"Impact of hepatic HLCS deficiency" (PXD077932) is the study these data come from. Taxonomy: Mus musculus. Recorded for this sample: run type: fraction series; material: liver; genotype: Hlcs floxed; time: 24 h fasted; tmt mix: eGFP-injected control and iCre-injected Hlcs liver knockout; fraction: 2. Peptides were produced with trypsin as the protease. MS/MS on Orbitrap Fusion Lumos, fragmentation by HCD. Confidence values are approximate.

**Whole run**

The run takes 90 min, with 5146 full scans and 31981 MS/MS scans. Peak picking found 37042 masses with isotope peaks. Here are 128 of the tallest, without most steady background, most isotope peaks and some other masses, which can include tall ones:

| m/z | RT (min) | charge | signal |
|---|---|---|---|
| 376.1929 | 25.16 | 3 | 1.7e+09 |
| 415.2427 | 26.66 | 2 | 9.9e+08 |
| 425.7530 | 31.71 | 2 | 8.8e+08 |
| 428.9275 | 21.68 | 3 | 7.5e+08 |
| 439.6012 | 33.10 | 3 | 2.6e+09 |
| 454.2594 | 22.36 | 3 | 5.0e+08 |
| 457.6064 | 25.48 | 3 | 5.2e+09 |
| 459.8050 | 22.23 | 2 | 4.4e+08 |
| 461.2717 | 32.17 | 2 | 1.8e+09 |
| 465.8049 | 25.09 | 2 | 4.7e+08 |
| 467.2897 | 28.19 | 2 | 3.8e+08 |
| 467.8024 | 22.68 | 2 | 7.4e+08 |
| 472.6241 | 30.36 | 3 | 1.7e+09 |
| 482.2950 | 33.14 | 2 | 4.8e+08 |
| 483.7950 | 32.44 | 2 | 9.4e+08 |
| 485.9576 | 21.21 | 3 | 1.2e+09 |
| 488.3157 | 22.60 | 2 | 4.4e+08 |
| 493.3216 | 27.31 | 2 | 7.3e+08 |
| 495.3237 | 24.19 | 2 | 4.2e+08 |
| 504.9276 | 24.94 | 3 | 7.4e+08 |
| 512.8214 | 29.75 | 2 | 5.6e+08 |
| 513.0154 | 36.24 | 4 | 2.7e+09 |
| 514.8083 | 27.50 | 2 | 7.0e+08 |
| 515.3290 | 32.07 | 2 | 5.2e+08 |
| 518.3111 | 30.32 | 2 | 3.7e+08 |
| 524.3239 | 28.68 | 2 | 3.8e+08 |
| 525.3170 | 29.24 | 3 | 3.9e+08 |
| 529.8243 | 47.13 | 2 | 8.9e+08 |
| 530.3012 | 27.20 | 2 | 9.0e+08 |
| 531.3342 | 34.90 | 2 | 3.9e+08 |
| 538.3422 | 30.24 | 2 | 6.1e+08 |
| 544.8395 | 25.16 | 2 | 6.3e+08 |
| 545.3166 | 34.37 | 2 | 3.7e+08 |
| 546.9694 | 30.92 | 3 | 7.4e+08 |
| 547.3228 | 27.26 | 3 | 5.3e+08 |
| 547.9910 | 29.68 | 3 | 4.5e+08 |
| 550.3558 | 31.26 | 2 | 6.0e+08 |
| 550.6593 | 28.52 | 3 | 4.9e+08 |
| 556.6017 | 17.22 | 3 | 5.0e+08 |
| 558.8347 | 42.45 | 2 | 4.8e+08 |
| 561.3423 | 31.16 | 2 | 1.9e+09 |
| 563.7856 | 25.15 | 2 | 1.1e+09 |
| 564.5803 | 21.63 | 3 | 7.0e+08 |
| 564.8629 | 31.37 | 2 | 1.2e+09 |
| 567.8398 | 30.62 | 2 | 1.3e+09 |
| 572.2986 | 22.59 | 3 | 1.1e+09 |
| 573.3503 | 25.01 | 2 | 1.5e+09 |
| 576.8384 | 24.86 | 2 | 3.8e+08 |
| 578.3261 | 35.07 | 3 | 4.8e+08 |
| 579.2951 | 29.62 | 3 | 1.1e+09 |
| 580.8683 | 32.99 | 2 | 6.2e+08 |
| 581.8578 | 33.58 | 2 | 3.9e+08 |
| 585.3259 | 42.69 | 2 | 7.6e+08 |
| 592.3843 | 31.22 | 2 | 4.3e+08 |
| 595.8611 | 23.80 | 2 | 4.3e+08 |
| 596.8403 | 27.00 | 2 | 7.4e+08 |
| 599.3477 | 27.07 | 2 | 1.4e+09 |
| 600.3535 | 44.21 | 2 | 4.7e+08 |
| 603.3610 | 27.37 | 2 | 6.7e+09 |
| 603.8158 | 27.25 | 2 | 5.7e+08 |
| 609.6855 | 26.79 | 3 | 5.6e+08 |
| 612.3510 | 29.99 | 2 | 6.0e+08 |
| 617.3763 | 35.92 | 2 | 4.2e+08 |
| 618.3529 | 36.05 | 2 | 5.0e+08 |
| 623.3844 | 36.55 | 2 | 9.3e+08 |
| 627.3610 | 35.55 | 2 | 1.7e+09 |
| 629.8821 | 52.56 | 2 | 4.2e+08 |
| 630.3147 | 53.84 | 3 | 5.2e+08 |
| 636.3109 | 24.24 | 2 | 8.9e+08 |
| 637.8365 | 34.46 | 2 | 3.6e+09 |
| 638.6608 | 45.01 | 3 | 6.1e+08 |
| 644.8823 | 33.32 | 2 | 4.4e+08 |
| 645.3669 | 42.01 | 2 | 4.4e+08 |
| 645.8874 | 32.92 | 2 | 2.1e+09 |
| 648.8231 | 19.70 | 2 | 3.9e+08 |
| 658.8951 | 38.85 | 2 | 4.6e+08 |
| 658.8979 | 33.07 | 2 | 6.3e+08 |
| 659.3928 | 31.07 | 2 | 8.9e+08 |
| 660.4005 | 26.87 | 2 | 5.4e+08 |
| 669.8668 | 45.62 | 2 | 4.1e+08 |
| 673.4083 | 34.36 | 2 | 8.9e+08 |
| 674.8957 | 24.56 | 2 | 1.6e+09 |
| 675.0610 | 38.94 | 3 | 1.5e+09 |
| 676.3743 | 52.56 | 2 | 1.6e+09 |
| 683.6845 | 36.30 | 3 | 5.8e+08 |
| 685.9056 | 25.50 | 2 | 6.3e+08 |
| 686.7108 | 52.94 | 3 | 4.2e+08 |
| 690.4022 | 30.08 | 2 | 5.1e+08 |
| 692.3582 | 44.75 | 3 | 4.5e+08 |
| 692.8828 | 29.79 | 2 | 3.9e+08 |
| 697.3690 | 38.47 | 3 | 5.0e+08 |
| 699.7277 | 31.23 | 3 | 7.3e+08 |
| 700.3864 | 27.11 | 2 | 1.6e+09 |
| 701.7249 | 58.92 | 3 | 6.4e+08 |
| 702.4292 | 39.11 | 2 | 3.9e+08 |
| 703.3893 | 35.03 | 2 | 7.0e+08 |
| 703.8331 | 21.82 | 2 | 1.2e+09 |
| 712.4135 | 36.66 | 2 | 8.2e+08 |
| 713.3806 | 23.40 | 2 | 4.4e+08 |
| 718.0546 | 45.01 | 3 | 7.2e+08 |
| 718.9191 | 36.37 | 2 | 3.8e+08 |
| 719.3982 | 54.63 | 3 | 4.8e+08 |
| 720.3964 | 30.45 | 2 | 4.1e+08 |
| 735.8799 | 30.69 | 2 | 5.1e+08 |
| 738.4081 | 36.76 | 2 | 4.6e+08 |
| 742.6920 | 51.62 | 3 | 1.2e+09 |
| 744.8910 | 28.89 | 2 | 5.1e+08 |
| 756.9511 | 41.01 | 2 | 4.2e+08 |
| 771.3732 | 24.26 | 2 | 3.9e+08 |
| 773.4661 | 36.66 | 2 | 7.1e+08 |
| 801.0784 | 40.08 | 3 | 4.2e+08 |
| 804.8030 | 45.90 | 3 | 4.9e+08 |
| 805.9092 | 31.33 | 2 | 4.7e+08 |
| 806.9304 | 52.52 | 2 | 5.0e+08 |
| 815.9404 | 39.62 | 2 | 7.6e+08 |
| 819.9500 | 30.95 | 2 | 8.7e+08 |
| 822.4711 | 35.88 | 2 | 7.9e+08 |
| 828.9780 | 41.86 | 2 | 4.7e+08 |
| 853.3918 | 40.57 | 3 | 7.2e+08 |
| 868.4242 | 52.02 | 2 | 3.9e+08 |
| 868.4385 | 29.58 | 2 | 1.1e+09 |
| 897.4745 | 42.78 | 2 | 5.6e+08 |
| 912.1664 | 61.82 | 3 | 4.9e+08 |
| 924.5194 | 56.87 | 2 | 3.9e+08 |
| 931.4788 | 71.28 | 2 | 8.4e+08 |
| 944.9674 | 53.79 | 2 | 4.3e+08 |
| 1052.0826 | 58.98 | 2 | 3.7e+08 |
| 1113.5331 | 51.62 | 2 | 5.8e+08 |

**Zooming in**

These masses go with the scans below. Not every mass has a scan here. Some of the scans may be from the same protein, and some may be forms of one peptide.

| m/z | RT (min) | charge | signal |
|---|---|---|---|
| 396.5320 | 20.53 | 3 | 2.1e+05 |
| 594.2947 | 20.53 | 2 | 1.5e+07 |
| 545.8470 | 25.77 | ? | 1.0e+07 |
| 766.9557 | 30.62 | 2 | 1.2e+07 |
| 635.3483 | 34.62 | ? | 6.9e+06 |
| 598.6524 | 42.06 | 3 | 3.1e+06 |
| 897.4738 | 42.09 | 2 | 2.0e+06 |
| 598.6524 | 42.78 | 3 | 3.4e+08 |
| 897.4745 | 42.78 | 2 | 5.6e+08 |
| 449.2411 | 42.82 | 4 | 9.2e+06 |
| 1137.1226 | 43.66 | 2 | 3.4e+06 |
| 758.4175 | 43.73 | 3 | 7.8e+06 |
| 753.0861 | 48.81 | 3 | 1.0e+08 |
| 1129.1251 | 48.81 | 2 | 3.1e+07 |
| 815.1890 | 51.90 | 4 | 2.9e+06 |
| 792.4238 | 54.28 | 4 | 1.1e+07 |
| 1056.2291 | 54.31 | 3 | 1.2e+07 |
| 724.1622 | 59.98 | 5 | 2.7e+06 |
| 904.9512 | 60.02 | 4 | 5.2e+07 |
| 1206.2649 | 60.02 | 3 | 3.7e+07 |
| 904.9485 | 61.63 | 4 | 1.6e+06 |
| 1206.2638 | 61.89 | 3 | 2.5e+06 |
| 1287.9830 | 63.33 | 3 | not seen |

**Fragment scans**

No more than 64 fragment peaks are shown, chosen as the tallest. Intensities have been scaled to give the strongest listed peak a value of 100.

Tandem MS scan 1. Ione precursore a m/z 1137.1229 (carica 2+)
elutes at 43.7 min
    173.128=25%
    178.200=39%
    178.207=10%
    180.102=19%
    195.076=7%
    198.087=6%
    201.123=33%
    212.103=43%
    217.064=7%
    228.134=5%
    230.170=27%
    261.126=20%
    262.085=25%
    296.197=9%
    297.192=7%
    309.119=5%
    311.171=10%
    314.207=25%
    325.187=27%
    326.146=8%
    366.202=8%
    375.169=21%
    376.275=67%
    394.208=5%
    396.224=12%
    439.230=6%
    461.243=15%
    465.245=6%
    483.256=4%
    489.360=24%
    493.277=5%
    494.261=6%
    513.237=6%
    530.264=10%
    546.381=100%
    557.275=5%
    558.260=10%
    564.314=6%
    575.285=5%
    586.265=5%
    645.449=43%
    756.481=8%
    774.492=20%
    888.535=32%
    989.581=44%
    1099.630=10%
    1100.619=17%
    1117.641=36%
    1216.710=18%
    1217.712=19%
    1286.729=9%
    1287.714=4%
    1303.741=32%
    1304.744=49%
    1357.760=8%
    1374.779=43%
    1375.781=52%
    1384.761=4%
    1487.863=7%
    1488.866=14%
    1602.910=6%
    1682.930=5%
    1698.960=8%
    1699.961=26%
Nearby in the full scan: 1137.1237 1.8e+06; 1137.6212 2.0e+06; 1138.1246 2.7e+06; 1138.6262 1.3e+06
Fragment ions: 376.275: y1+ | 489.360: y2+ | 546.381: y3+ | 645.449: y4+ | 774.492: y5+ | 888.535: y6+ | 989.581: y7+ | 1117.641: y8+ | 1216.710: y9+ | 1303.741: y10+ | 1374.779: y11+ | 1487.863: y12+ | 1698.960: y14+ | 201.123: b2+ | 314.207: b3+ | 461.243: b4+ | 575.285: b5+ | 756.481: y5-H2O+ | 1099.630: y8-H2O+ | 1100.619: y8-NH3+ | 1357.760: y11-NH3+ | 296.197: b3-H2O+ | 557.275: b5-H2O+ | 558.260: b5-NH3+ | 173.128: a2+ | 212.103: internal NP | 228.134: internal NI | 261.126: internal LM[Oxidation] | 262.085: internal M[Oxidation]N | 325.187: internal PNI | 326.146: internal NPN | 375.169: internal LM[Oxidation]N | 396.224: internal PNIA | 439.230: internal NPNI | 483.256: internal PNIAS | 230.170: tag ion | 1217.712: y9+ isotope | 1304.744: y10+ isotope | 1375.781: y11+ isotope
Call: TVLM[Oxidation]NPNIASVQTNEVGLK[TMT6plex]
Conf.: 0.99
Next best: none found
Source protein: Carbamoyl-phosphate synthase [ammonia], mitochondrial (Cps1, Q8C196)

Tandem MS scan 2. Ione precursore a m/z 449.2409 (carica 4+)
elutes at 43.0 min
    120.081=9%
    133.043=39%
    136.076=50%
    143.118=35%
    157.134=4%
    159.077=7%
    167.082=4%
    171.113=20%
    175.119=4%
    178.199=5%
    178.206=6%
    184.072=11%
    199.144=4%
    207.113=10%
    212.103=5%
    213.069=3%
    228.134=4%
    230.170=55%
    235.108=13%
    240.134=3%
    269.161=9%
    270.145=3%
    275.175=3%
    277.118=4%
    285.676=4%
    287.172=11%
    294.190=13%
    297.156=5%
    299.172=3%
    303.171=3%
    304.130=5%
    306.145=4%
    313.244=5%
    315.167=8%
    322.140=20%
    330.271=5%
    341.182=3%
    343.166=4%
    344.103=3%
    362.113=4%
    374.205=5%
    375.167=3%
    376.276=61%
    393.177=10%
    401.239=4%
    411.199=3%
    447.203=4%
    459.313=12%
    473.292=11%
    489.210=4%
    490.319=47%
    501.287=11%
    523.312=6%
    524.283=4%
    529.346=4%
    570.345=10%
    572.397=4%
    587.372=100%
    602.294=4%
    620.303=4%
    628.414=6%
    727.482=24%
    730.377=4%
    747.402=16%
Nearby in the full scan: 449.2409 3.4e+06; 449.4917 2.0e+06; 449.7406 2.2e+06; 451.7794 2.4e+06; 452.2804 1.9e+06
Fragment ions: 376.276: y1+ | 490.319: y2+ | 587.372: y3+ | 294.190: y3++ | 747.402: y4+ | 374.205: y4++ | 159.077: b2+ | 322.140: b3+ | 393.177: b4+ | 620.303: b7+ | 473.292: y2-NH3+ | 570.345: y3-NH3+ | 285.676: y3-NH3++ | 730.377: y4-NH3+ | 304.130: b3-H2O+ | 375.167: b4-H2O+ | 602.294: b7-H2O+ | 143.118: internal LG-CO | 171.113: internal LG | 207.113: internal AY-CO | 212.103: internal PN | 228.134: internal LGG | 235.108: internal AY | 299.172: internal ALGG | 306.145: internal AYA | 315.167: internal GLGS | 133.043: imm C(cam) | 136.076: imm Y | 230.170: tag ion
Call: SAYALGGLGSGIC[Carbamidomethyl]PNK[TMT6plex]
Conf.: 0.99
Next best: none found
Source protein: Carbamoyl-phosphate synthase [ammonia], mitochondrial (Cps1, Q8C196)

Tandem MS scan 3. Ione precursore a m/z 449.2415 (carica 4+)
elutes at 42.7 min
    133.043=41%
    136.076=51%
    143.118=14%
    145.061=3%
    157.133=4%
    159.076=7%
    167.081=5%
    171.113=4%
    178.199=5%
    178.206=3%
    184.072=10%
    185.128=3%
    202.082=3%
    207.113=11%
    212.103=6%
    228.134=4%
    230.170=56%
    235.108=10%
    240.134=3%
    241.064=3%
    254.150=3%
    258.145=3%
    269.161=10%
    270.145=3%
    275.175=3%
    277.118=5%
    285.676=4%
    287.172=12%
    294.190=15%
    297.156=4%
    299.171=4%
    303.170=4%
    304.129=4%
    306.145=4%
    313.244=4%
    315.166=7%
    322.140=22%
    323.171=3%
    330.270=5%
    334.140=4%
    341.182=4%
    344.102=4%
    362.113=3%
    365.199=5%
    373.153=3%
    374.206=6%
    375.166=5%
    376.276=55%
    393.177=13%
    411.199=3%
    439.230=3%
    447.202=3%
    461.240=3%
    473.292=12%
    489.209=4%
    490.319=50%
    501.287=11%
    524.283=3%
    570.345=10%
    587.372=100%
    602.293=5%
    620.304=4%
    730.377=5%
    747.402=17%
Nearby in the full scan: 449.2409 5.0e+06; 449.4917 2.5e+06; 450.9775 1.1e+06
The same precursor as scan 2 and at about the same time. Shared peaks include scan 2's b4+, b7+, y1+, y2+, y3+, y3++, y4+ and y4++.
Fragment ions: 376.276: y1+ | 490.319: y2+ | 587.372: y3+ | 294.190: y3++ | 747.402: y4+ | 374.206: y4++ | 159.076: b2+ | 322.140: b3+ | 393.177: b4+ | 620.304: b7+ | 473.292: y2-NH3+ | 570.345: y3-NH3+ | 285.676: y3-NH3++ | 730.377: y4-NH3+ | 304.129: b3-H2O+ | 375.166: b4-H2O+ | 602.293: b7-H2O+ | 143.118: internal LG-CO | 145.061: internal GS | 157.133: internal AL-CO | 171.113: internal LG | 184.072: internal GSG-H2O | 185.128: internal AL | 202.082: internal GSG | 207.113: internal AY-CO | 212.103: internal PN | 228.134: internal LGG | 235.108: internal AY | 240.134: internal LGS-H2O | 258.145: internal LGS | 299.171: internal ALGG | 306.145: internal AYA | 315.166: internal GLGS | 133.043: imm C(cam) | 136.076: imm Y | 230.170: tag ion
Call: SAYALGGLGSGIC[Carbamidomethyl]PNK[TMT6plex]
Conf.: 0.99
Next best: none found
Source protein: Carbamoyl-phosphate synthase [ammonia], mitochondrial (Cps1, Q8C196)

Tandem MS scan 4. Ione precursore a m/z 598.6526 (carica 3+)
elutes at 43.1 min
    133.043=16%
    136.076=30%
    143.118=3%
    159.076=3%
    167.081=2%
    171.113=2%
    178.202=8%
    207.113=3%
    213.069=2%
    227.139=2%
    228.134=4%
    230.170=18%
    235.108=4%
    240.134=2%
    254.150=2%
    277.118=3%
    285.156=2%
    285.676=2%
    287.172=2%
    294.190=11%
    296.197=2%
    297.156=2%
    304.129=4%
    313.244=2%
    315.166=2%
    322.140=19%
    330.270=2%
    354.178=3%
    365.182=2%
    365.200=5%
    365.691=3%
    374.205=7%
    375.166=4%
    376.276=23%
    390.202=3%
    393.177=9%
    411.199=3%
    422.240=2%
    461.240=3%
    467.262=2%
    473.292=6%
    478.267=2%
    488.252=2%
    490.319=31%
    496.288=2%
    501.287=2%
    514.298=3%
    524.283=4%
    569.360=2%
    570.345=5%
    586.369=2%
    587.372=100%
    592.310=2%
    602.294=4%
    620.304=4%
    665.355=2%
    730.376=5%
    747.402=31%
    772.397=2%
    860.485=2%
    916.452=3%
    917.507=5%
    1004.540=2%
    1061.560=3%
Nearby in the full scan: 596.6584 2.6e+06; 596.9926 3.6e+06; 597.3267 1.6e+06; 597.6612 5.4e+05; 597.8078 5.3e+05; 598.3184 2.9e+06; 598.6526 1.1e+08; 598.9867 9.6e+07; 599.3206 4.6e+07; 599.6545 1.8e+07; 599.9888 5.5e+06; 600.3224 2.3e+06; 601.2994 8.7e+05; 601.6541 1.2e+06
Same neutral mass as scan 3, at another charge and at about the same time. The peaks in common include that scan's b4+, b7+, y1+, y2+, y3+, y3++, y4+ and y4++.
Fragment ions: 376.276: y1+ | 490.319: y2+ | 587.372: y3+ | 294.190: y3++ | 747.402: y4+ | 374.205: y4++ | 860.485: y5+ | 917.507: y6+ | 1004.540: y7+ | 1061.560: y8+ | 159.076: b2+ | 322.140: b3+ | 393.177: b4+ | 620.304: b7+ | 473.292: y2-NH3+ | 569.360: y3-H2O+ | 570.345: y3-NH3+ | 285.676: y3-NH3++ | 730.376: y4-NH3+ | 365.691: y4-NH3++ | 304.129: b3-H2O+ | 375.166: b4-H2O+ | 488.252: b5-H2O+ | 602.294: b7-H2O+ | 772.397: b9-H2O+ | 916.452: b11-H2O+ | 365.182: a4+ | 592.310: a7+ | 143.118: internal LG-CO | 171.113: internal LG | 207.113: internal AY-CO | 228.134: internal LGG | 235.108: internal AY | 285.156: internal GGLG | 315.166: internal GLGS | 133.043: imm C(cam) | 136.076: imm Y | 230.170: tag ion
Call: SAYALGGLGSGIC[Carbamidomethyl]PNK[TMT6plex]
Conf.: 0.99
Next best: none found
Source protein: Carbamoyl-phosphate synthase [ammonia], mitochondrial (Cps1, Q8C196)

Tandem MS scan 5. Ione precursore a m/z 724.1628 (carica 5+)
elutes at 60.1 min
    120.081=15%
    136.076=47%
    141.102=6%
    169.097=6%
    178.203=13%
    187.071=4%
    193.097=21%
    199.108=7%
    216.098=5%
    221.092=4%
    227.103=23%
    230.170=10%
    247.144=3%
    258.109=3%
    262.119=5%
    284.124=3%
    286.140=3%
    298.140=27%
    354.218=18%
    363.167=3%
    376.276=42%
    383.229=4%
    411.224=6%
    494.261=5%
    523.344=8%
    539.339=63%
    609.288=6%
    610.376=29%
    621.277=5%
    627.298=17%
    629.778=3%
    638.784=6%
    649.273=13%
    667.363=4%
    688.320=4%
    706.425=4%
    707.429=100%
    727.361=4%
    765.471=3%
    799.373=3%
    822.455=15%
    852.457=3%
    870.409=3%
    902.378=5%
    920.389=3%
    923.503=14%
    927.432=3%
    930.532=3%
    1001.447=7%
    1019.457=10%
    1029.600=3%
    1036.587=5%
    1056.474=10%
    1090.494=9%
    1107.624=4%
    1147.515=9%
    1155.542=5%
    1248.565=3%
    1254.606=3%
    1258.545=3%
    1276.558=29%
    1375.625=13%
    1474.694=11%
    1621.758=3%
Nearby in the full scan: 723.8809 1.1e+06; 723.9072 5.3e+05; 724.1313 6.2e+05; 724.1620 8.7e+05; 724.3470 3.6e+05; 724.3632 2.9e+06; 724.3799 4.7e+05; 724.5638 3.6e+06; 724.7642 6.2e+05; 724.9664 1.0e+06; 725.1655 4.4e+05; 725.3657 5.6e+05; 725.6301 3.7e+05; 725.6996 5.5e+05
Fragment ions: 376.276: y1+ | 539.339: y2+ | 610.376: y3+ | 707.429: y4+ | 354.218: y4++ | 822.455: y5+ | 923.503: y6+ | 1036.587: y7+ | 1107.624: y8+ | 667.363: y10++ | 221.092: b2+ | 649.273: b6+ | 920.389: b9+ | 1019.457: b10+ | 1090.494: b11+ | 1147.515: b12+ | 1276.558: b13+ | 638.784: b13++ | 1375.625: b14+ | 688.320: b14++ | 1474.694: b15+ | 1621.758: b16+ | 902.378: b9-H2O+ | 1001.447: b10-H2O+ | 1258.545: b13-H2O+ | 629.778: b13-H2O++ | 193.097: a2+ | 621.277: a6+ | 1248.565: a13+ | 141.102: internal PA-CO | 169.097: internal PA | 187.071: internal GE | 199.108: internal PE-CO | 216.098: internal NT | 227.103: internal PE | 247.144: internal VF | 258.109: internal AGE | 262.119: internal FN | 284.124: internal DPA | 286.140: internal GEV | 298.140: internal PEA | 363.167: internal FNT | 411.224: internal PEAL | 627.298: internal PEALTD | 120.081: imm F | 136.076: imm Y | 230.170: tag ion
Call: GYSFGHPSSVAGEVVFNTGLGGYPEALTDPAYK[TMT6plex]
Conf.: 0.99
Next best: none found
Source protein: Carbamoyl-phosphate synthase [ammonia], mitochondrial (Cps1, Q8C196)

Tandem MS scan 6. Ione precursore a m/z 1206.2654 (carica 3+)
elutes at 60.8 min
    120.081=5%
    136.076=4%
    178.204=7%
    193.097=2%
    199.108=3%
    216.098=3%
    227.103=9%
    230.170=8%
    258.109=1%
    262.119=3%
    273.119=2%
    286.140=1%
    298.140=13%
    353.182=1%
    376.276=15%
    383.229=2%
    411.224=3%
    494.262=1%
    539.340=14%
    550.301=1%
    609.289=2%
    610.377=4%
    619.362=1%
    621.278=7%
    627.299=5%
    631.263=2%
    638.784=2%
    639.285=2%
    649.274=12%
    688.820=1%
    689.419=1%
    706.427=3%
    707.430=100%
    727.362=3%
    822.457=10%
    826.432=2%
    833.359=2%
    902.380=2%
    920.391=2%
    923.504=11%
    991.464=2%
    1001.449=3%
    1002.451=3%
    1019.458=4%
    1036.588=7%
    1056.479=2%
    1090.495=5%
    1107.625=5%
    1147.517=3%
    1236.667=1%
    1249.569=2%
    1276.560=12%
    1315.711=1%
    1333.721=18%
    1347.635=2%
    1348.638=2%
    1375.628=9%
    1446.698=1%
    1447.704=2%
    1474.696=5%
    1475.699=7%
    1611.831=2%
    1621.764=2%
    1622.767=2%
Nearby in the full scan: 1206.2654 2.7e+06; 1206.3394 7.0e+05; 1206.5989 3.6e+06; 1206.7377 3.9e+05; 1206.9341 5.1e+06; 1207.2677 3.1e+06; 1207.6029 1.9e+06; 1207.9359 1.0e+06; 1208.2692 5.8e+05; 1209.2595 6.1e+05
Same neutral mass as scan 5, at another charge. The peaks in common include that scan's y1+, y2+, y3+, y4+, y5+, y6+, y7+ and y8+.
Fragment ions: 376.276: y1+ | 539.340: y2+ | 610.377: y3+ | 707.430: y4+ | 822.457: y5+ | 923.504: y6+ | 1036.588: y7+ | 1107.625: y8+ | 1236.667: y9+ | 1333.721: y10+ | 649.274: b6+ | 833.359: b8+ | 920.391: b9+ | 1019.458: b10+ | 1090.495: b11+ | 1147.517: b12+ | 1276.560: b13+ | 638.784: b13++ | 1375.628: b14+ | 1474.696: b15+ | 1621.764: b16+ | 1347.635: b27++ | 689.419: y4-H2O+ | 1315.711: y10-H2O+ | 631.263: b6-H2O+ | 902.380: b9-H2O+ | 1001.449: b10-H2O+ | 193.097: a2+ | 621.278: a6+ | 991.464: a10+ | 1446.698: a15+ | 199.108: internal PE-CO | 216.098: internal NT | 227.103: internal PE | 258.109: internal AGE | 262.119: internal FN | 273.119: internal NTG | 286.140: internal GEV | 298.140: internal PEA | 411.224: internal PEAL | 627.299: internal PEALTD | 120.081: imm F | 136.076: imm Y | 230.170: tag ion | 639.285: b13++ isotope | 1002.451: b10-H2O+ isotope | 1447.704: a15+ isotope | 1475.699: b15+ isotope | 1622.767: b16+ isotope
Call: GYSFGHPSSVAGEVVFNTGLGGYPEALTDPAYK[TMT6plex]
Conf.: 0.99
Next best: none found
Source protein: Carbamoyl-phosphate synthase [ammonia], mitochondrial (Cps1, Q8C196)

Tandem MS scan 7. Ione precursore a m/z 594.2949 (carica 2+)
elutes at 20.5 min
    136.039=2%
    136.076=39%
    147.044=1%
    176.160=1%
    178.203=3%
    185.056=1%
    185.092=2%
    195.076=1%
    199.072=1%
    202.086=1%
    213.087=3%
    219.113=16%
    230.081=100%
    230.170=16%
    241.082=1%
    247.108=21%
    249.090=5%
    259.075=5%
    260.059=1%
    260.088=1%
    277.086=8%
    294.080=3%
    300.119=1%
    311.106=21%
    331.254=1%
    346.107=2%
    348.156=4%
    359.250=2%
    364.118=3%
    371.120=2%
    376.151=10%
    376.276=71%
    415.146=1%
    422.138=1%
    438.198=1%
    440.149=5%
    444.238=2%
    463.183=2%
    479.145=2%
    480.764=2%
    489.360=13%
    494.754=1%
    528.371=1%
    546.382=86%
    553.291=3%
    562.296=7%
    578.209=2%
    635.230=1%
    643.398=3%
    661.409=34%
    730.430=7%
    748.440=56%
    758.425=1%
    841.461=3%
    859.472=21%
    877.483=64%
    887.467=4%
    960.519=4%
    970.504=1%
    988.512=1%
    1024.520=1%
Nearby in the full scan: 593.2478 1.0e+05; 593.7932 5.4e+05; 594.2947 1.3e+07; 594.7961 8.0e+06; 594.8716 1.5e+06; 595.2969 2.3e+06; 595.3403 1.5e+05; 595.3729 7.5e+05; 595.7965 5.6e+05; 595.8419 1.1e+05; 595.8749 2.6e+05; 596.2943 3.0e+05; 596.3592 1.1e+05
Fragment ions: 376.276: y1+ | 489.360: y2+ | 546.382: y3+ | 661.409: y4+ | 748.440: y5+ | 877.483: y6+ | 1024.520: y7+ | 311.106: b2+ | 440.149: b3+ | 359.250: y1-NH3+ | 528.371: y3-H2O+ | 643.398: y4-H2O+ | 730.430: y5-H2O+ | 859.472: y6-H2O+ | 960.519: y7-CH4SO+ | 247.108: b2-CH4SO+ | 376.151: b3-CH4SO+ | 422.138: b3-H2O+ | 463.183: b4-CH4SO+ | 578.209: b5-CH4SO+ | 635.230: b6-CH4SO+ | 562.296: p-CH4SO++ | 249.090: internal M[Oxidation]E-CO | 259.075: internal M[Oxidation]E-H2O | 260.088: internal SDG | 277.086: internal M[Oxidation]E | 346.107: internal M[Oxidation]ES-H2O | 364.118: internal M[Oxidation]ES | 479.145: internal M[Oxidation]ESD | 136.076: imm Y | 230.170: tag ion
Call: YM[Oxidation]ESDGIK[TMT6plex]
Conf.: 0.99
Next best: none found
Source protein: Carbamoyl-phosphate synthase [ammonia], mitochondrial (Cps1, Q8C196)

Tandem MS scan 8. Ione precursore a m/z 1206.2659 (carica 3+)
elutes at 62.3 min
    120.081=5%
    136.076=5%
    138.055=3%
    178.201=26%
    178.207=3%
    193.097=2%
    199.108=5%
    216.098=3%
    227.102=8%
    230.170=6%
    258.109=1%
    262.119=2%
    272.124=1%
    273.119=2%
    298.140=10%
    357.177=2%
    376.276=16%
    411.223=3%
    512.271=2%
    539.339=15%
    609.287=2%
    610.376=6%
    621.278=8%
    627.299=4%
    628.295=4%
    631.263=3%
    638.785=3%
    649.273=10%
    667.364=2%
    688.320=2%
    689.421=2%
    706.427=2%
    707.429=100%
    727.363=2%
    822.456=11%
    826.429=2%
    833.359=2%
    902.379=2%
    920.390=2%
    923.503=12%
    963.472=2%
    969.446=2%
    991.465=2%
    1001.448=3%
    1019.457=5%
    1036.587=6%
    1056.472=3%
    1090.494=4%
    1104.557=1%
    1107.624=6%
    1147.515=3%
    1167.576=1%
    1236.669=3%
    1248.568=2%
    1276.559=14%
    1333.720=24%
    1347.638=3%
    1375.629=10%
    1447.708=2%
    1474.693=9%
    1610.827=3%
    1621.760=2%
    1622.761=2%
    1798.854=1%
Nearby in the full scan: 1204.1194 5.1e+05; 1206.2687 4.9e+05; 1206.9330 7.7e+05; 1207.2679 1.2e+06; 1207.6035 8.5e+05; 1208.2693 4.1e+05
Same precursor as scan 6, but 2 min later. Shared peaks include scan 6's y3+, y4+, y5+, y6+, y7+, y8+, y9+ and y10+.
Fragment ions: 376.276: y1+ | 539.339: y2+ | 610.376: y3+ | 707.429: y4+ | 822.456: y5+ | 923.503: y6+ | 1036.587: y7+ | 1107.624: y8+ | 1236.669: y9+ | 1333.720: y10+ | 667.364: y10++ | 1610.827: y13+ | 649.273: b6+ | 833.359: b8+ | 920.390: b9+ | 1019.457: b10+ | 1090.494: b11+ | 1147.515: b12+ | 1276.559: b13+ | 638.785: b13++ | 1375.629: b14+ | 688.320: b14++ | 1474.693: b15+ | 1621.760: b16+ | 1347.638: b27++ | 689.421: y4-H2O+ | 631.263: b6-H2O+ | 902.379: b9-H2O+ | 1001.448: b10-H2O+ | 193.097: a2+ | 621.278: a6+ | 991.465: a10+ | 1248.568: a13+ | 199.108: internal PE-CO | 216.098: internal NT | 227.102: internal PE | 258.109: internal AGE | 262.119: internal FN | 272.124: internal PSS | 273.119: internal NTG | 298.140: internal PEA | 357.177: internal VAGE | 411.223: internal PEAL | 512.271: internal PEALT | 627.299: internal PEALTD | 120.081: imm F | 136.076: imm Y | 230.170: tag ion | 1622.761: b16+ isotope
Call: GYSFGHPSSVAGEVVFNTGLGGYPEALTDPAYK[TMT6plex]
Conf.: 0.99
Next best: none found
Source protein: Carbamoyl-phosphate synthase [ammonia], mitochondrial (Cps1, Q8C196)

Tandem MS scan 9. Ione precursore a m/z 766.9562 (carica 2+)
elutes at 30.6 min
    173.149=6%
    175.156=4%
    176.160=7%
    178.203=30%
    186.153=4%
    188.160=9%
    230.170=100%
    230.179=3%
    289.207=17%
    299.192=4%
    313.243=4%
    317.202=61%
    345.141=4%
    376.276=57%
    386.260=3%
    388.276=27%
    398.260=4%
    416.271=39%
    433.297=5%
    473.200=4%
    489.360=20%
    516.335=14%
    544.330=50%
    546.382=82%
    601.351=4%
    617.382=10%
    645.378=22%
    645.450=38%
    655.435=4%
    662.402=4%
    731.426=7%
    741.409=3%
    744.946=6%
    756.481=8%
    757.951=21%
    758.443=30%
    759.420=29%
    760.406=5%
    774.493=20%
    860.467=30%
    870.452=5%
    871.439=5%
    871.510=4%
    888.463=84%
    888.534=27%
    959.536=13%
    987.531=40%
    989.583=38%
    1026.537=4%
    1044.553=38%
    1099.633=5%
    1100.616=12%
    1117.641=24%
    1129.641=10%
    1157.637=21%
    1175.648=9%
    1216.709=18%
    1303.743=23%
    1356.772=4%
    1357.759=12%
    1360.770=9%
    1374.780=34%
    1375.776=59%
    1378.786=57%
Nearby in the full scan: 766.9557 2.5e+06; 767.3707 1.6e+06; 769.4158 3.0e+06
Against scan 1, this peptide measures about 740.33 Da lighter. Recurring here: that scan's y2+, y3+, y4+, y5+, y6+, y7+, y8+ and y9+.
Fragment ions: 376.276: y1+ | 489.360: y2+ | 546.382: y3+ | 645.450: y4+ | 774.493: y5+ | 888.534: y6+ | 989.583: y7+ | 1117.641: y8+ | 1216.709: y9+ | 317.202: b1+ | 416.271: b2+ | 544.330: b3+ | 645.378: b4+ | 759.420: b5+ | 888.463: b6+ | 987.531: b7+ | 1044.553: b8+ | 1157.637: b9+ | 756.481: y5-H2O+ | 871.510: y6-NH3+ | 1099.633: y8-H2O+ | 1100.616: y8-NH3+ | 398.260: b2-H2O+ | 741.409: b5-H2O+ | 870.452: b6-H2O+ | 871.439: b6-NH3+ | 1026.537: b8-H2O+ | 289.207: a1+ | 388.276: a2+ | 516.335: a3+ | 617.382: a4+ | 731.426: a5+ | 860.467: a6+ | 959.536: a7+ | 1129.641: a9+ | 757.951: p-H2O++ | 758.443: p-NH3++ | 345.141: internal TNE | 473.200: internal QTNE | 230.170: tag ion
Call: [TMT6plex]-SVQTNEVGLK[TMT6plex]
Conf.: 0.99
Next best: none found
Source protein: Carbamoyl-phosphate synthase [ammonia], mitochondrial (Cps1, Q8C196)

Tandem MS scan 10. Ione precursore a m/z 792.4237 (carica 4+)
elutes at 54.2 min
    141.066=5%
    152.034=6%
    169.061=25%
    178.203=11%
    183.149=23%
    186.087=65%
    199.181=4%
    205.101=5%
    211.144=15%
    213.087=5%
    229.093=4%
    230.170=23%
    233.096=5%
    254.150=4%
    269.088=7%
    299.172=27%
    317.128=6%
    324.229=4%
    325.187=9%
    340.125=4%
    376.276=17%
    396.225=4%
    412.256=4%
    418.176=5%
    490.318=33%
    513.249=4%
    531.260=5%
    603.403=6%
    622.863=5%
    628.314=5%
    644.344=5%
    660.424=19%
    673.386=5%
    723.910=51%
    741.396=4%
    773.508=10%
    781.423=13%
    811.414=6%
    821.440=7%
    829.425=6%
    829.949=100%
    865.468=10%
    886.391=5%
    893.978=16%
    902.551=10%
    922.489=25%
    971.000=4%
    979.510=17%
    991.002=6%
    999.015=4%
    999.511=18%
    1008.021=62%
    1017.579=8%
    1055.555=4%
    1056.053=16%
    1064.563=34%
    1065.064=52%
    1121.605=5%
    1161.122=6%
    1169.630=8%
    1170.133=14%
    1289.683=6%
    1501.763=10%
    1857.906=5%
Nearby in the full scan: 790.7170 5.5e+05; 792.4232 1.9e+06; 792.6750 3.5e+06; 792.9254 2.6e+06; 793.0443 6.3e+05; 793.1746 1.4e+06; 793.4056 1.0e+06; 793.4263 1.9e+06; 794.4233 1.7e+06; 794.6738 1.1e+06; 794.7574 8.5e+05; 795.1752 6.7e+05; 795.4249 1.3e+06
Fragment ions: 376.276: y1+ | 490.318: y2+ | 603.403: y3+ | 660.424: y4+ | 773.508: y5+ | 902.551: y6+ | 1017.579: y7+ | 622.863: y9++ | 673.386: y10++ | 723.910: y11++ | 781.423: y12++ | 829.949: y13++ | 865.468: y14++ | 893.978: y15++ | 922.489: y16++ | 979.510: y17++ | 1008.021: y18++ | 1064.563: y19++ | 1169.630: y21++ | 186.087: b2+ | 299.172: b3+ | 412.256: b4+ | 644.344: b6+ | 829.425: b8+ | 821.440: y13-NH3++ | 971.000: y17-NH3++ | 999.015: y18-H2O++ | 999.511: y18-NH3++ | 1055.555: y19-H2O++ | 1056.053: y19-NH3++ | 1161.122: y21-NH3++ | 169.061: b2-NH3+ | 811.414: b8-H2O+ | 183.149: internal PI-CO | 205.101: internal TM-CO | 211.144: internal PI | 213.087: internal PD | 229.093: internal GNG | 233.096: internal TM | 317.128: internal MAN | 324.229: internal PII | 325.187: internal NPI | 396.225: internal ANPI | 418.176: internal TMAN | 230.170: tag ion | 1065.064: y19++ isotope | 1170.133: y21++ isotope
Call: GQILTMANPIIGNGGAPDTTARDELGLNK[TMT6plex]
Conf.: 0.99
Next best: none found
Source protein: Carbamoyl-phosphate synthase [ammonia], mitochondrial (Cps1, Q8C196)

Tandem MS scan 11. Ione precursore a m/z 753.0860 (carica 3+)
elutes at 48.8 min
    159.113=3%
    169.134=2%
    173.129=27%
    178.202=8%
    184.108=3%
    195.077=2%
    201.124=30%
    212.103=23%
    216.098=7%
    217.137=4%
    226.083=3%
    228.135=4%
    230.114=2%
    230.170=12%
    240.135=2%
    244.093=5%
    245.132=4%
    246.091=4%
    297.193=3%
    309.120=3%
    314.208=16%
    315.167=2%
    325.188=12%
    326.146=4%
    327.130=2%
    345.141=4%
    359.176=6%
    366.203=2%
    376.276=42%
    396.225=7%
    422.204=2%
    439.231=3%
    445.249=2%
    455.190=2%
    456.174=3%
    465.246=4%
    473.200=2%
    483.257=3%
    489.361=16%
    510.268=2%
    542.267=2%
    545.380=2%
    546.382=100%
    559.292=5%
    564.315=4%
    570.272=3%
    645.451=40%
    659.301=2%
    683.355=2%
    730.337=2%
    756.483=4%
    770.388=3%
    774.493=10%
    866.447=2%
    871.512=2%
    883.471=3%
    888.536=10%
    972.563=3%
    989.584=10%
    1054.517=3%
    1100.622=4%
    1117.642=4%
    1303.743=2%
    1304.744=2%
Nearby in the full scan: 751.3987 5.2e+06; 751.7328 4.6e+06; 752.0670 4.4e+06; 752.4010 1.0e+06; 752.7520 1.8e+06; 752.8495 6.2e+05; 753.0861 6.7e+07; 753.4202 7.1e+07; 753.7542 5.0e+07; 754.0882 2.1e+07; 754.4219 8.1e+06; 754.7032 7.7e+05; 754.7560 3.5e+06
Compared with scan 1, this peptide measures about 16.00 Da lighter. The peaks in common include scan 1's y2+, y3+, y4+, y5+, y6+, y7+, y8+ and y10+. Moved by the same mass: scan 1's b4+ to 445.249, b5+ to 559.292.
Fragment ions: 376.276: y1+ | 489.361: y2+ | 546.382: y3+ | 645.451: y4+ | 774.493: y5+ | 888.536: y6+ | 989.584: y7+ | 1117.642: y8+ | 1303.743: y10+ | 201.124: b2+ | 314.208: b3+ | 445.249: b4+ | 559.292: b5+ | 770.388: b7+ | 883.471: b8+ | 756.483: y5-H2O+ | 871.512: y6-NH3+ | 972.563: y7-NH3+ | 1100.622: y8-NH3+ | 542.267: b5-NH3+ | 866.447: b8-NH3+ | 173.129: a2+ | 184.108: internal NP-CO | 212.103: internal NP | 216.098: internal TN | 217.137: internal LM-CO | 226.083: internal NE-H2O | 228.135: internal NI | 230.114: internal QT | 244.093: internal NE | 245.132: internal LM | 246.091: internal MN | 315.167: internal SVQ | 325.188: internal PNI | 326.146: internal NPN | 327.130: internal TNE-H2O | 345.141: internal TNE | 359.176: internal LMN | 396.225: internal PNIA | 439.231: internal NPNI | 473.200: internal QTNE | 483.257: internal PNIAS | 230.170: tag ion | 1304.744: y10+ isotope
Call: TVLMNPNIASVQTNEVGLK[TMT6plex]
Conf.: 0.99
Next best: none found
Source protein: Carbamoyl-phosphate synthase [ammonia], mitochondrial (Cps1, Q8C196)

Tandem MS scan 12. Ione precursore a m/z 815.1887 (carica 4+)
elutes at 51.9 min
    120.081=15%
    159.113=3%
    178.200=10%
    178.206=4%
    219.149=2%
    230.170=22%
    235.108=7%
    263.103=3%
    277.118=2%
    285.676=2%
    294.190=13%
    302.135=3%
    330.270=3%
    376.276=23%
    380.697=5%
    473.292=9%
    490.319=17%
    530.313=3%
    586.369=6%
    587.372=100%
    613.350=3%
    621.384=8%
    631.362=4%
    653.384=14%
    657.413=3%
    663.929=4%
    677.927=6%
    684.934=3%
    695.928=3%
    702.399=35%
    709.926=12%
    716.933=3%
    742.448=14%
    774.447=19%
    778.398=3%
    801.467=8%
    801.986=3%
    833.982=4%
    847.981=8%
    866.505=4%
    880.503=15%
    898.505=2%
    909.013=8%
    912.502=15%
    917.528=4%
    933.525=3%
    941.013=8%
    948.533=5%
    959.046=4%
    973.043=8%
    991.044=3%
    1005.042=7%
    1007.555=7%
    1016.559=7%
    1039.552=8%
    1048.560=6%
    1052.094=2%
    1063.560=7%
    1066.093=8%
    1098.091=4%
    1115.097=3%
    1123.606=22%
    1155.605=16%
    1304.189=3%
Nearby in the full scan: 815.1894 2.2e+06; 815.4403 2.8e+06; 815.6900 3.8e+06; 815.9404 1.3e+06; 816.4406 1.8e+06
Fragment ions: 376.276: y1+ | 490.319: y2+ | 587.372: y3+ | 294.190: y3++ | 702.399: y4+ | 801.467: y5+ | 948.533: y6+ | 1063.560: y7+ | 473.292: b2+ | 530.313: b3+ | 631.362: b4+ | 778.398: b5+ | 653.384: b8++ | 709.926: b9++ | 774.447: b10++ | 847.981: b11++ | 912.502: b12++ | 941.013: b13++ | 1005.042: b14++ | 1048.560: b15++ | 1098.091: b16++ | 1155.605: b17++ | 285.676: y3-NH3++ | 613.350: b4-H2O+ | 380.697: b5-H2O++ | 1039.552: b15-H2O++ | 235.108: internal DF-CO | 263.103: internal DF | 277.118: internal EF | 302.135: internal SVD | 657.413: internal GK[TMT6plex]IE | 120.081: imm F | 230.170: tag ion
Call: DK[TMT6plex]GTM[Oxidation]LGK[TMT6plex]IEFEGQSVDFVDPNK[TMT6plex]
Conf.: 0.98
Next best: none found
Source protein: Carbamoyl-phosphate synthase [ammonia], mitochondrial (Cps1, Q8C196)

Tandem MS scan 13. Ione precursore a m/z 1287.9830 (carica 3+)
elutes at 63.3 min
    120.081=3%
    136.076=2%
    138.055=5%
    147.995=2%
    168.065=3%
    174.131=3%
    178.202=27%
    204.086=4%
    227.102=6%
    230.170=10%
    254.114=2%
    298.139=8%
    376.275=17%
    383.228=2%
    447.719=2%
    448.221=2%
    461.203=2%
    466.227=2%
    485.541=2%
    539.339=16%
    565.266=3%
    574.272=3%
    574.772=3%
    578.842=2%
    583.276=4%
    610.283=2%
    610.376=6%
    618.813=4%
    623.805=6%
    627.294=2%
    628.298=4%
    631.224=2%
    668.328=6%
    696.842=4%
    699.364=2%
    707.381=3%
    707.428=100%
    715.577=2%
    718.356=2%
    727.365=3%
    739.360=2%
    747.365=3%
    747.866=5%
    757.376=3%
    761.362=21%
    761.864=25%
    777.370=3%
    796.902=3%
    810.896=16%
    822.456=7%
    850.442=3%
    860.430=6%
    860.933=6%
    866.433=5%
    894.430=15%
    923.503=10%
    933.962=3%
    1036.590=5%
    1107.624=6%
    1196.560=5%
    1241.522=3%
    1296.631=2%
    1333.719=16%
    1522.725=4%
Fragment ions: no ion series assigned
Call: none found

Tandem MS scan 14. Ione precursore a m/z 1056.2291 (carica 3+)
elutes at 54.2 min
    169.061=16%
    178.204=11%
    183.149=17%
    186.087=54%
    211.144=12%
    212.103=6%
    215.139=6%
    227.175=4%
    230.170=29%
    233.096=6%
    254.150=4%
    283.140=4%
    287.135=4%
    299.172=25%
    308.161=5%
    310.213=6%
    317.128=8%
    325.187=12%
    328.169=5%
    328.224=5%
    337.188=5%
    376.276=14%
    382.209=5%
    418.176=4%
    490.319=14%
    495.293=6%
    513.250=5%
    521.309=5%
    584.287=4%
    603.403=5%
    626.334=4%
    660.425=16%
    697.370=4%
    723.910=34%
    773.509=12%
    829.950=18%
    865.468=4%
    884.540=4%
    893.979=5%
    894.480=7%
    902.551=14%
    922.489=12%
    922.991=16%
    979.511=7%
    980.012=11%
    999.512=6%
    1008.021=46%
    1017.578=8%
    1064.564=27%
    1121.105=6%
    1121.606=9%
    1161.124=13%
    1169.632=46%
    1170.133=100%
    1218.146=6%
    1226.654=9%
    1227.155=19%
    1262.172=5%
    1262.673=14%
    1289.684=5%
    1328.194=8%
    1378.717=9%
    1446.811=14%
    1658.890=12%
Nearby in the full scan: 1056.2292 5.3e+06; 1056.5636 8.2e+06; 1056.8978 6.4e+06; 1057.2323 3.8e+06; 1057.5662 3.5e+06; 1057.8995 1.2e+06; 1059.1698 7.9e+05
The same neutral mass as scan 10, in a different charge state and at about the same time. The peaks in common include scan 10's y13++, y14++, y15++, y16++, y17++, y18++, y19++ and y21++.
Fragment ions: 376.276: y1+ | 490.319: y2+ | 603.403: y3+ | 660.425: y4+ | 773.509: y5+ | 902.551: y6+ | 1017.578: y7+ | 1446.811: y11+ | 723.910: y11++ | 1658.890: y13+ | 829.950: y13++ | 865.468: y14++ | 893.979: y15++ | 922.489: y16++ | 979.511: y17++ | 1008.021: y18++ | 1064.564: y19++ | 1121.105: y20++ | 1169.632: y21++ | 1226.654: y22++ | 1262.172: y23++ | 186.087: b2+ | 299.172: b3+ | 884.540: y6-H2O+ | 999.512: y18-NH3++ | 1161.124: y21-NH3++ | 1218.146: y22-NH3++ | 169.061: b2-NH3+ | 495.293: b5-H2O+ | 626.334: b6-H2O+ | 697.370: b7-H2O+ | 183.149: internal PI-CO | 211.144: internal PI | 212.103: internal NP | 215.139: internal LT | 227.175: internal IL | 233.096: internal TM | 283.140: internal ANP | 310.213: internal ILT-H2O | 317.128: internal MAN | 325.187: internal NPI | 328.224: internal ILT | 418.176: internal TMAN | 230.170: tag ion | 894.480: y15++ isotope | 922.991: y16++ isotope | 980.012: y17++ isotope | 1121.606: y20++ isotope | 1170.133: y21++ isotope | 1227.155: y22++ isotope
Call: GQILTMANPIIGNGGAPDTTARDELGLNK[TMT6plex]
Conf.: 0.99
Next best: none found
Source protein: Carbamoyl-phosphate synthase [ammonia], mitochondrial (Cps1, Q8C196)

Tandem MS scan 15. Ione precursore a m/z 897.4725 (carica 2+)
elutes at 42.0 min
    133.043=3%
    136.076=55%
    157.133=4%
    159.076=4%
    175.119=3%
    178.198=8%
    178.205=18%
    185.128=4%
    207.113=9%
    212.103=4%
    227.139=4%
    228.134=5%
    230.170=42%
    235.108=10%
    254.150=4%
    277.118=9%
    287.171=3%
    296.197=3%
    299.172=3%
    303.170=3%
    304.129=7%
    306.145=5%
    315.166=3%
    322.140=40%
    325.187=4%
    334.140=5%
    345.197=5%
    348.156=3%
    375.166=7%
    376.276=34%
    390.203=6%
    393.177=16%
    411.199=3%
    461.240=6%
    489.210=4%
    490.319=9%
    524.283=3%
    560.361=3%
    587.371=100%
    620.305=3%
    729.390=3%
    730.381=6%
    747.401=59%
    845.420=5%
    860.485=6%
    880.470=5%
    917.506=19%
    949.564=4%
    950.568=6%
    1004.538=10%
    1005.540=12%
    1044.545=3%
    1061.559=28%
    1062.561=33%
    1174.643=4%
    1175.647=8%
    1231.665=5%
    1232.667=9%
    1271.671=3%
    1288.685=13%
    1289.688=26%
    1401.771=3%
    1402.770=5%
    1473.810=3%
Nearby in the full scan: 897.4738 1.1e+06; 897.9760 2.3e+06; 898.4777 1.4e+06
Same neutral mass as scan 2, at another charge. The peaks in common include that scan's b2+, b3+, b4+, b7+, y1+, y2+, y3+ and y4+.
Fragment ions: 376.276: y1+ | 490.319: y2+ | 587.371: y3+ | 747.401: y4+ | 860.485: y5+ | 917.506: y6+ | 1004.538: y7+ | 1061.559: y8+ | 1174.643: y9+ | 1231.665: y10+ | 1288.685: y11+ | 1401.771: y12+ | 159.076: b2+ | 322.140: b3+ | 393.177: b4+ | 620.305: b7+ | 729.390: y4-H2O+ | 730.381: y4-NH3+ | 1271.671: y11-NH3+ | 304.129: b3-H2O+ | 375.166: b4-H2O+ | 157.133: internal AL-CO | 185.128: internal AL | 207.113: internal AY-CO | 212.103: internal PN | 228.134: internal LGG | 235.108: internal AY | 299.172: internal ALGG | 306.145: internal AYA | 315.166: internal GLGS | 133.043: imm C(cam) | 136.076: imm Y | 230.170: tag ion | 1005.540: y7+ isotope | 1062.561: y8+ isotope
Call: SAYALGGLGSGIC[Carbamidomethyl]PNK[TMT6plex]
Conf.: 0.99
Next best: none found
Source protein: Carbamoyl-phosphate synthase [ammonia], mitochondrial (Cps1, Q8C196)

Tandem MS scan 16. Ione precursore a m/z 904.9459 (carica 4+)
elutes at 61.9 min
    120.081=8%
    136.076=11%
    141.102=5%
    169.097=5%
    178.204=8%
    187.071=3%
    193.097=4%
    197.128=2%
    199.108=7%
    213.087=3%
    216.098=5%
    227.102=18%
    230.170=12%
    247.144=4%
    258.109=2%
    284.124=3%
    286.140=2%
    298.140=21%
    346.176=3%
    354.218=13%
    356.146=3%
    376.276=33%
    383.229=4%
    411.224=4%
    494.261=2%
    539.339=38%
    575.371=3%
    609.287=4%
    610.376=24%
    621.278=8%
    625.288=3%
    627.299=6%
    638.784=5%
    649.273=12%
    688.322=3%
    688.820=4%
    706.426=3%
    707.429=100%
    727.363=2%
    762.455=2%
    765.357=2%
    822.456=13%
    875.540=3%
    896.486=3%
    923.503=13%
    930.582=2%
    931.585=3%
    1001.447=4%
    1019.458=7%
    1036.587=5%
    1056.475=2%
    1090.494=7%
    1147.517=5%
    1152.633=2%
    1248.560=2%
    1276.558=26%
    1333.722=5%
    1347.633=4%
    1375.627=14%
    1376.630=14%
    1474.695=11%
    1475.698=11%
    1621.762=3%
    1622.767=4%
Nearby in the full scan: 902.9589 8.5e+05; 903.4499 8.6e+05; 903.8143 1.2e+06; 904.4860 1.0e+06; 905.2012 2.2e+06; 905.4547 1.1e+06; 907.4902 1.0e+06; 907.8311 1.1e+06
The same neutral mass as scan 6, in a different charge state. Shared peaks include scan 6's y1+, y2+, y3+, y4+, y5+, y6+, y7+ and y10+.
Fragment ions: 376.276: y1+ | 539.339: y2+ | 610.376: y3+ | 707.429: y4+ | 354.218: y4++ | 822.456: y5+ | 923.503: y6+ | 1036.587: y7+ | 1333.722: y10+ | 649.273: b6+ | 1019.458: b10+ | 1090.494: b11+ | 1147.517: b12+ | 1276.558: b13+ | 638.784: b13++ | 1375.627: b14+ | 688.322: b14++ | 1474.695: b15+ | 1621.762: b16+ | 1001.447: b10-H2O+ | 193.097: a2+ | 621.278: a6+ | 1248.560: a13+ | 1347.633: a14+ | 141.102: internal PA-CO | 169.097: internal PA | 187.071: internal GE | 199.108: internal PE-CO | 213.087: internal DP | 216.098: internal NT | 227.102: internal PE | 247.144: internal VF | 258.109: internal AGE | 284.124: internal DPA | 286.140: internal GEV | 298.140: internal PEA | 411.224: internal PEAL | 627.299: internal PEALTD | 120.081: imm F | 136.076: imm Y | 230.170: tag ion | 688.820: b14++ isotope | 1376.630: b14+ isotope | 1475.698: b15+ isotope | 1622.767: b16+ isotope
Call: GYSFGHPSSVAGEVVFNTGLGGYPEALTDPAYK[TMT6plex]
Conf.: 0.90
Next best: none found
Source protein: Carbamoyl-phosphate synthase [ammonia], mitochondrial (Cps1, Q8C196)

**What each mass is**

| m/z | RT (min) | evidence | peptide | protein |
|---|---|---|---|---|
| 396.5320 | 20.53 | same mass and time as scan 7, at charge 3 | YM[Oxidation]ESDGIK[TMT6plex] | Cps1 |
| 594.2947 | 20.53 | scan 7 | YM[Oxidation]ESDGIK[TMT6plex] | Cps1 |
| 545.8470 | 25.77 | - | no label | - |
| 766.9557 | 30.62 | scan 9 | [TMT6plex]-SVQTNEVGLK[TMT6plex] | Cps1 |
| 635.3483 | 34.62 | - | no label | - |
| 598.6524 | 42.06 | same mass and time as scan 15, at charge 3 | SAYALGGLGSGIC[Carbamidomethyl]PNK[TMT6plex] | Cps1 |
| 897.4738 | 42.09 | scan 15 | SAYALGGLGSGIC[Carbamidomethyl]PNK[TMT6plex] | Cps1 |
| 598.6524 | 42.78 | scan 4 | SAYALGGLGSGIC[Carbamidomethyl]PNK[TMT6plex] | Cps1 |
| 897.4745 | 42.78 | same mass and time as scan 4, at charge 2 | SAYALGGLGSGIC[Carbamidomethyl]PNK[TMT6plex] | Cps1 |
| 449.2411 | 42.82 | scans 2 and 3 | SAYALGGLGSGIC[Carbamidomethyl]PNK[TMT6plex] | Cps1 |
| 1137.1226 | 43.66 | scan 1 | TVLM[Oxidation]NPNIASVQTNEVGLK[TMT6plex] | Cps1 |
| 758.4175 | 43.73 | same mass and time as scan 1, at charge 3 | TVLM[Oxidation]NPNIASVQTNEVGLK[TMT6plex] | Cps1 |
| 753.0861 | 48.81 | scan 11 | TVLMNPNIASVQTNEVGLK[TMT6plex] | Cps1 |
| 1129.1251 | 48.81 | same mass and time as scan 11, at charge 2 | TVLMNPNIASVQTNEVGLK[TMT6plex] | Cps1 |
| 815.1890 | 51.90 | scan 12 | DK[TMT6plex]GTM[Oxidation]LGK[TMT6plex]IEFEGQSVDFVDPNK[TMT6plex] | Cps1 |
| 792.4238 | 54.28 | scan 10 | GQILTMANPIIGNGGAPDTTARDELGLNK[TMT6plex] | Cps1 |
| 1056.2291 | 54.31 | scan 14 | GQILTMANPIIGNGGAPDTTARDELGLNK[TMT6plex] | Cps1 |
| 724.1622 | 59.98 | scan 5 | GYSFGHPSSVAGEVVFNTGLGGYPEALTDPAYK[TMT6plex] | Cps1 |
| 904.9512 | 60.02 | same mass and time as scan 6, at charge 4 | GYSFGHPSSVAGEVVFNTGLGGYPEALTDPAYK[TMT6plex] | Cps1 |
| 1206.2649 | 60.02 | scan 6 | GYSFGHPSSVAGEVVFNTGLGGYPEALTDPAYK[TMT6plex] | Cps1 |
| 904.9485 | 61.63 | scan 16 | GYSFGHPSSVAGEVVFNTGLGGYPEALTDPAYK[TMT6plex] | Cps1 |
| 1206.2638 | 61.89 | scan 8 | GYSFGHPSSVAGEVVFNTGLGGYPEALTDPAYK[TMT6plex] | Cps1 |
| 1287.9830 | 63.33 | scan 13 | no label | - |

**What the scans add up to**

- Scans 1, 2, 3, 4, 5, 6, 7, 8, 9, 10, 11, 12, 14, 15 and 16: 7 peptides of Carbamoyl-phosphate synthase [ammonia], mitochondrial (Cps1, Q8C196). These scans cover residues 58-127, 175-197, 459-477 and 588-603 of its 1500 residues.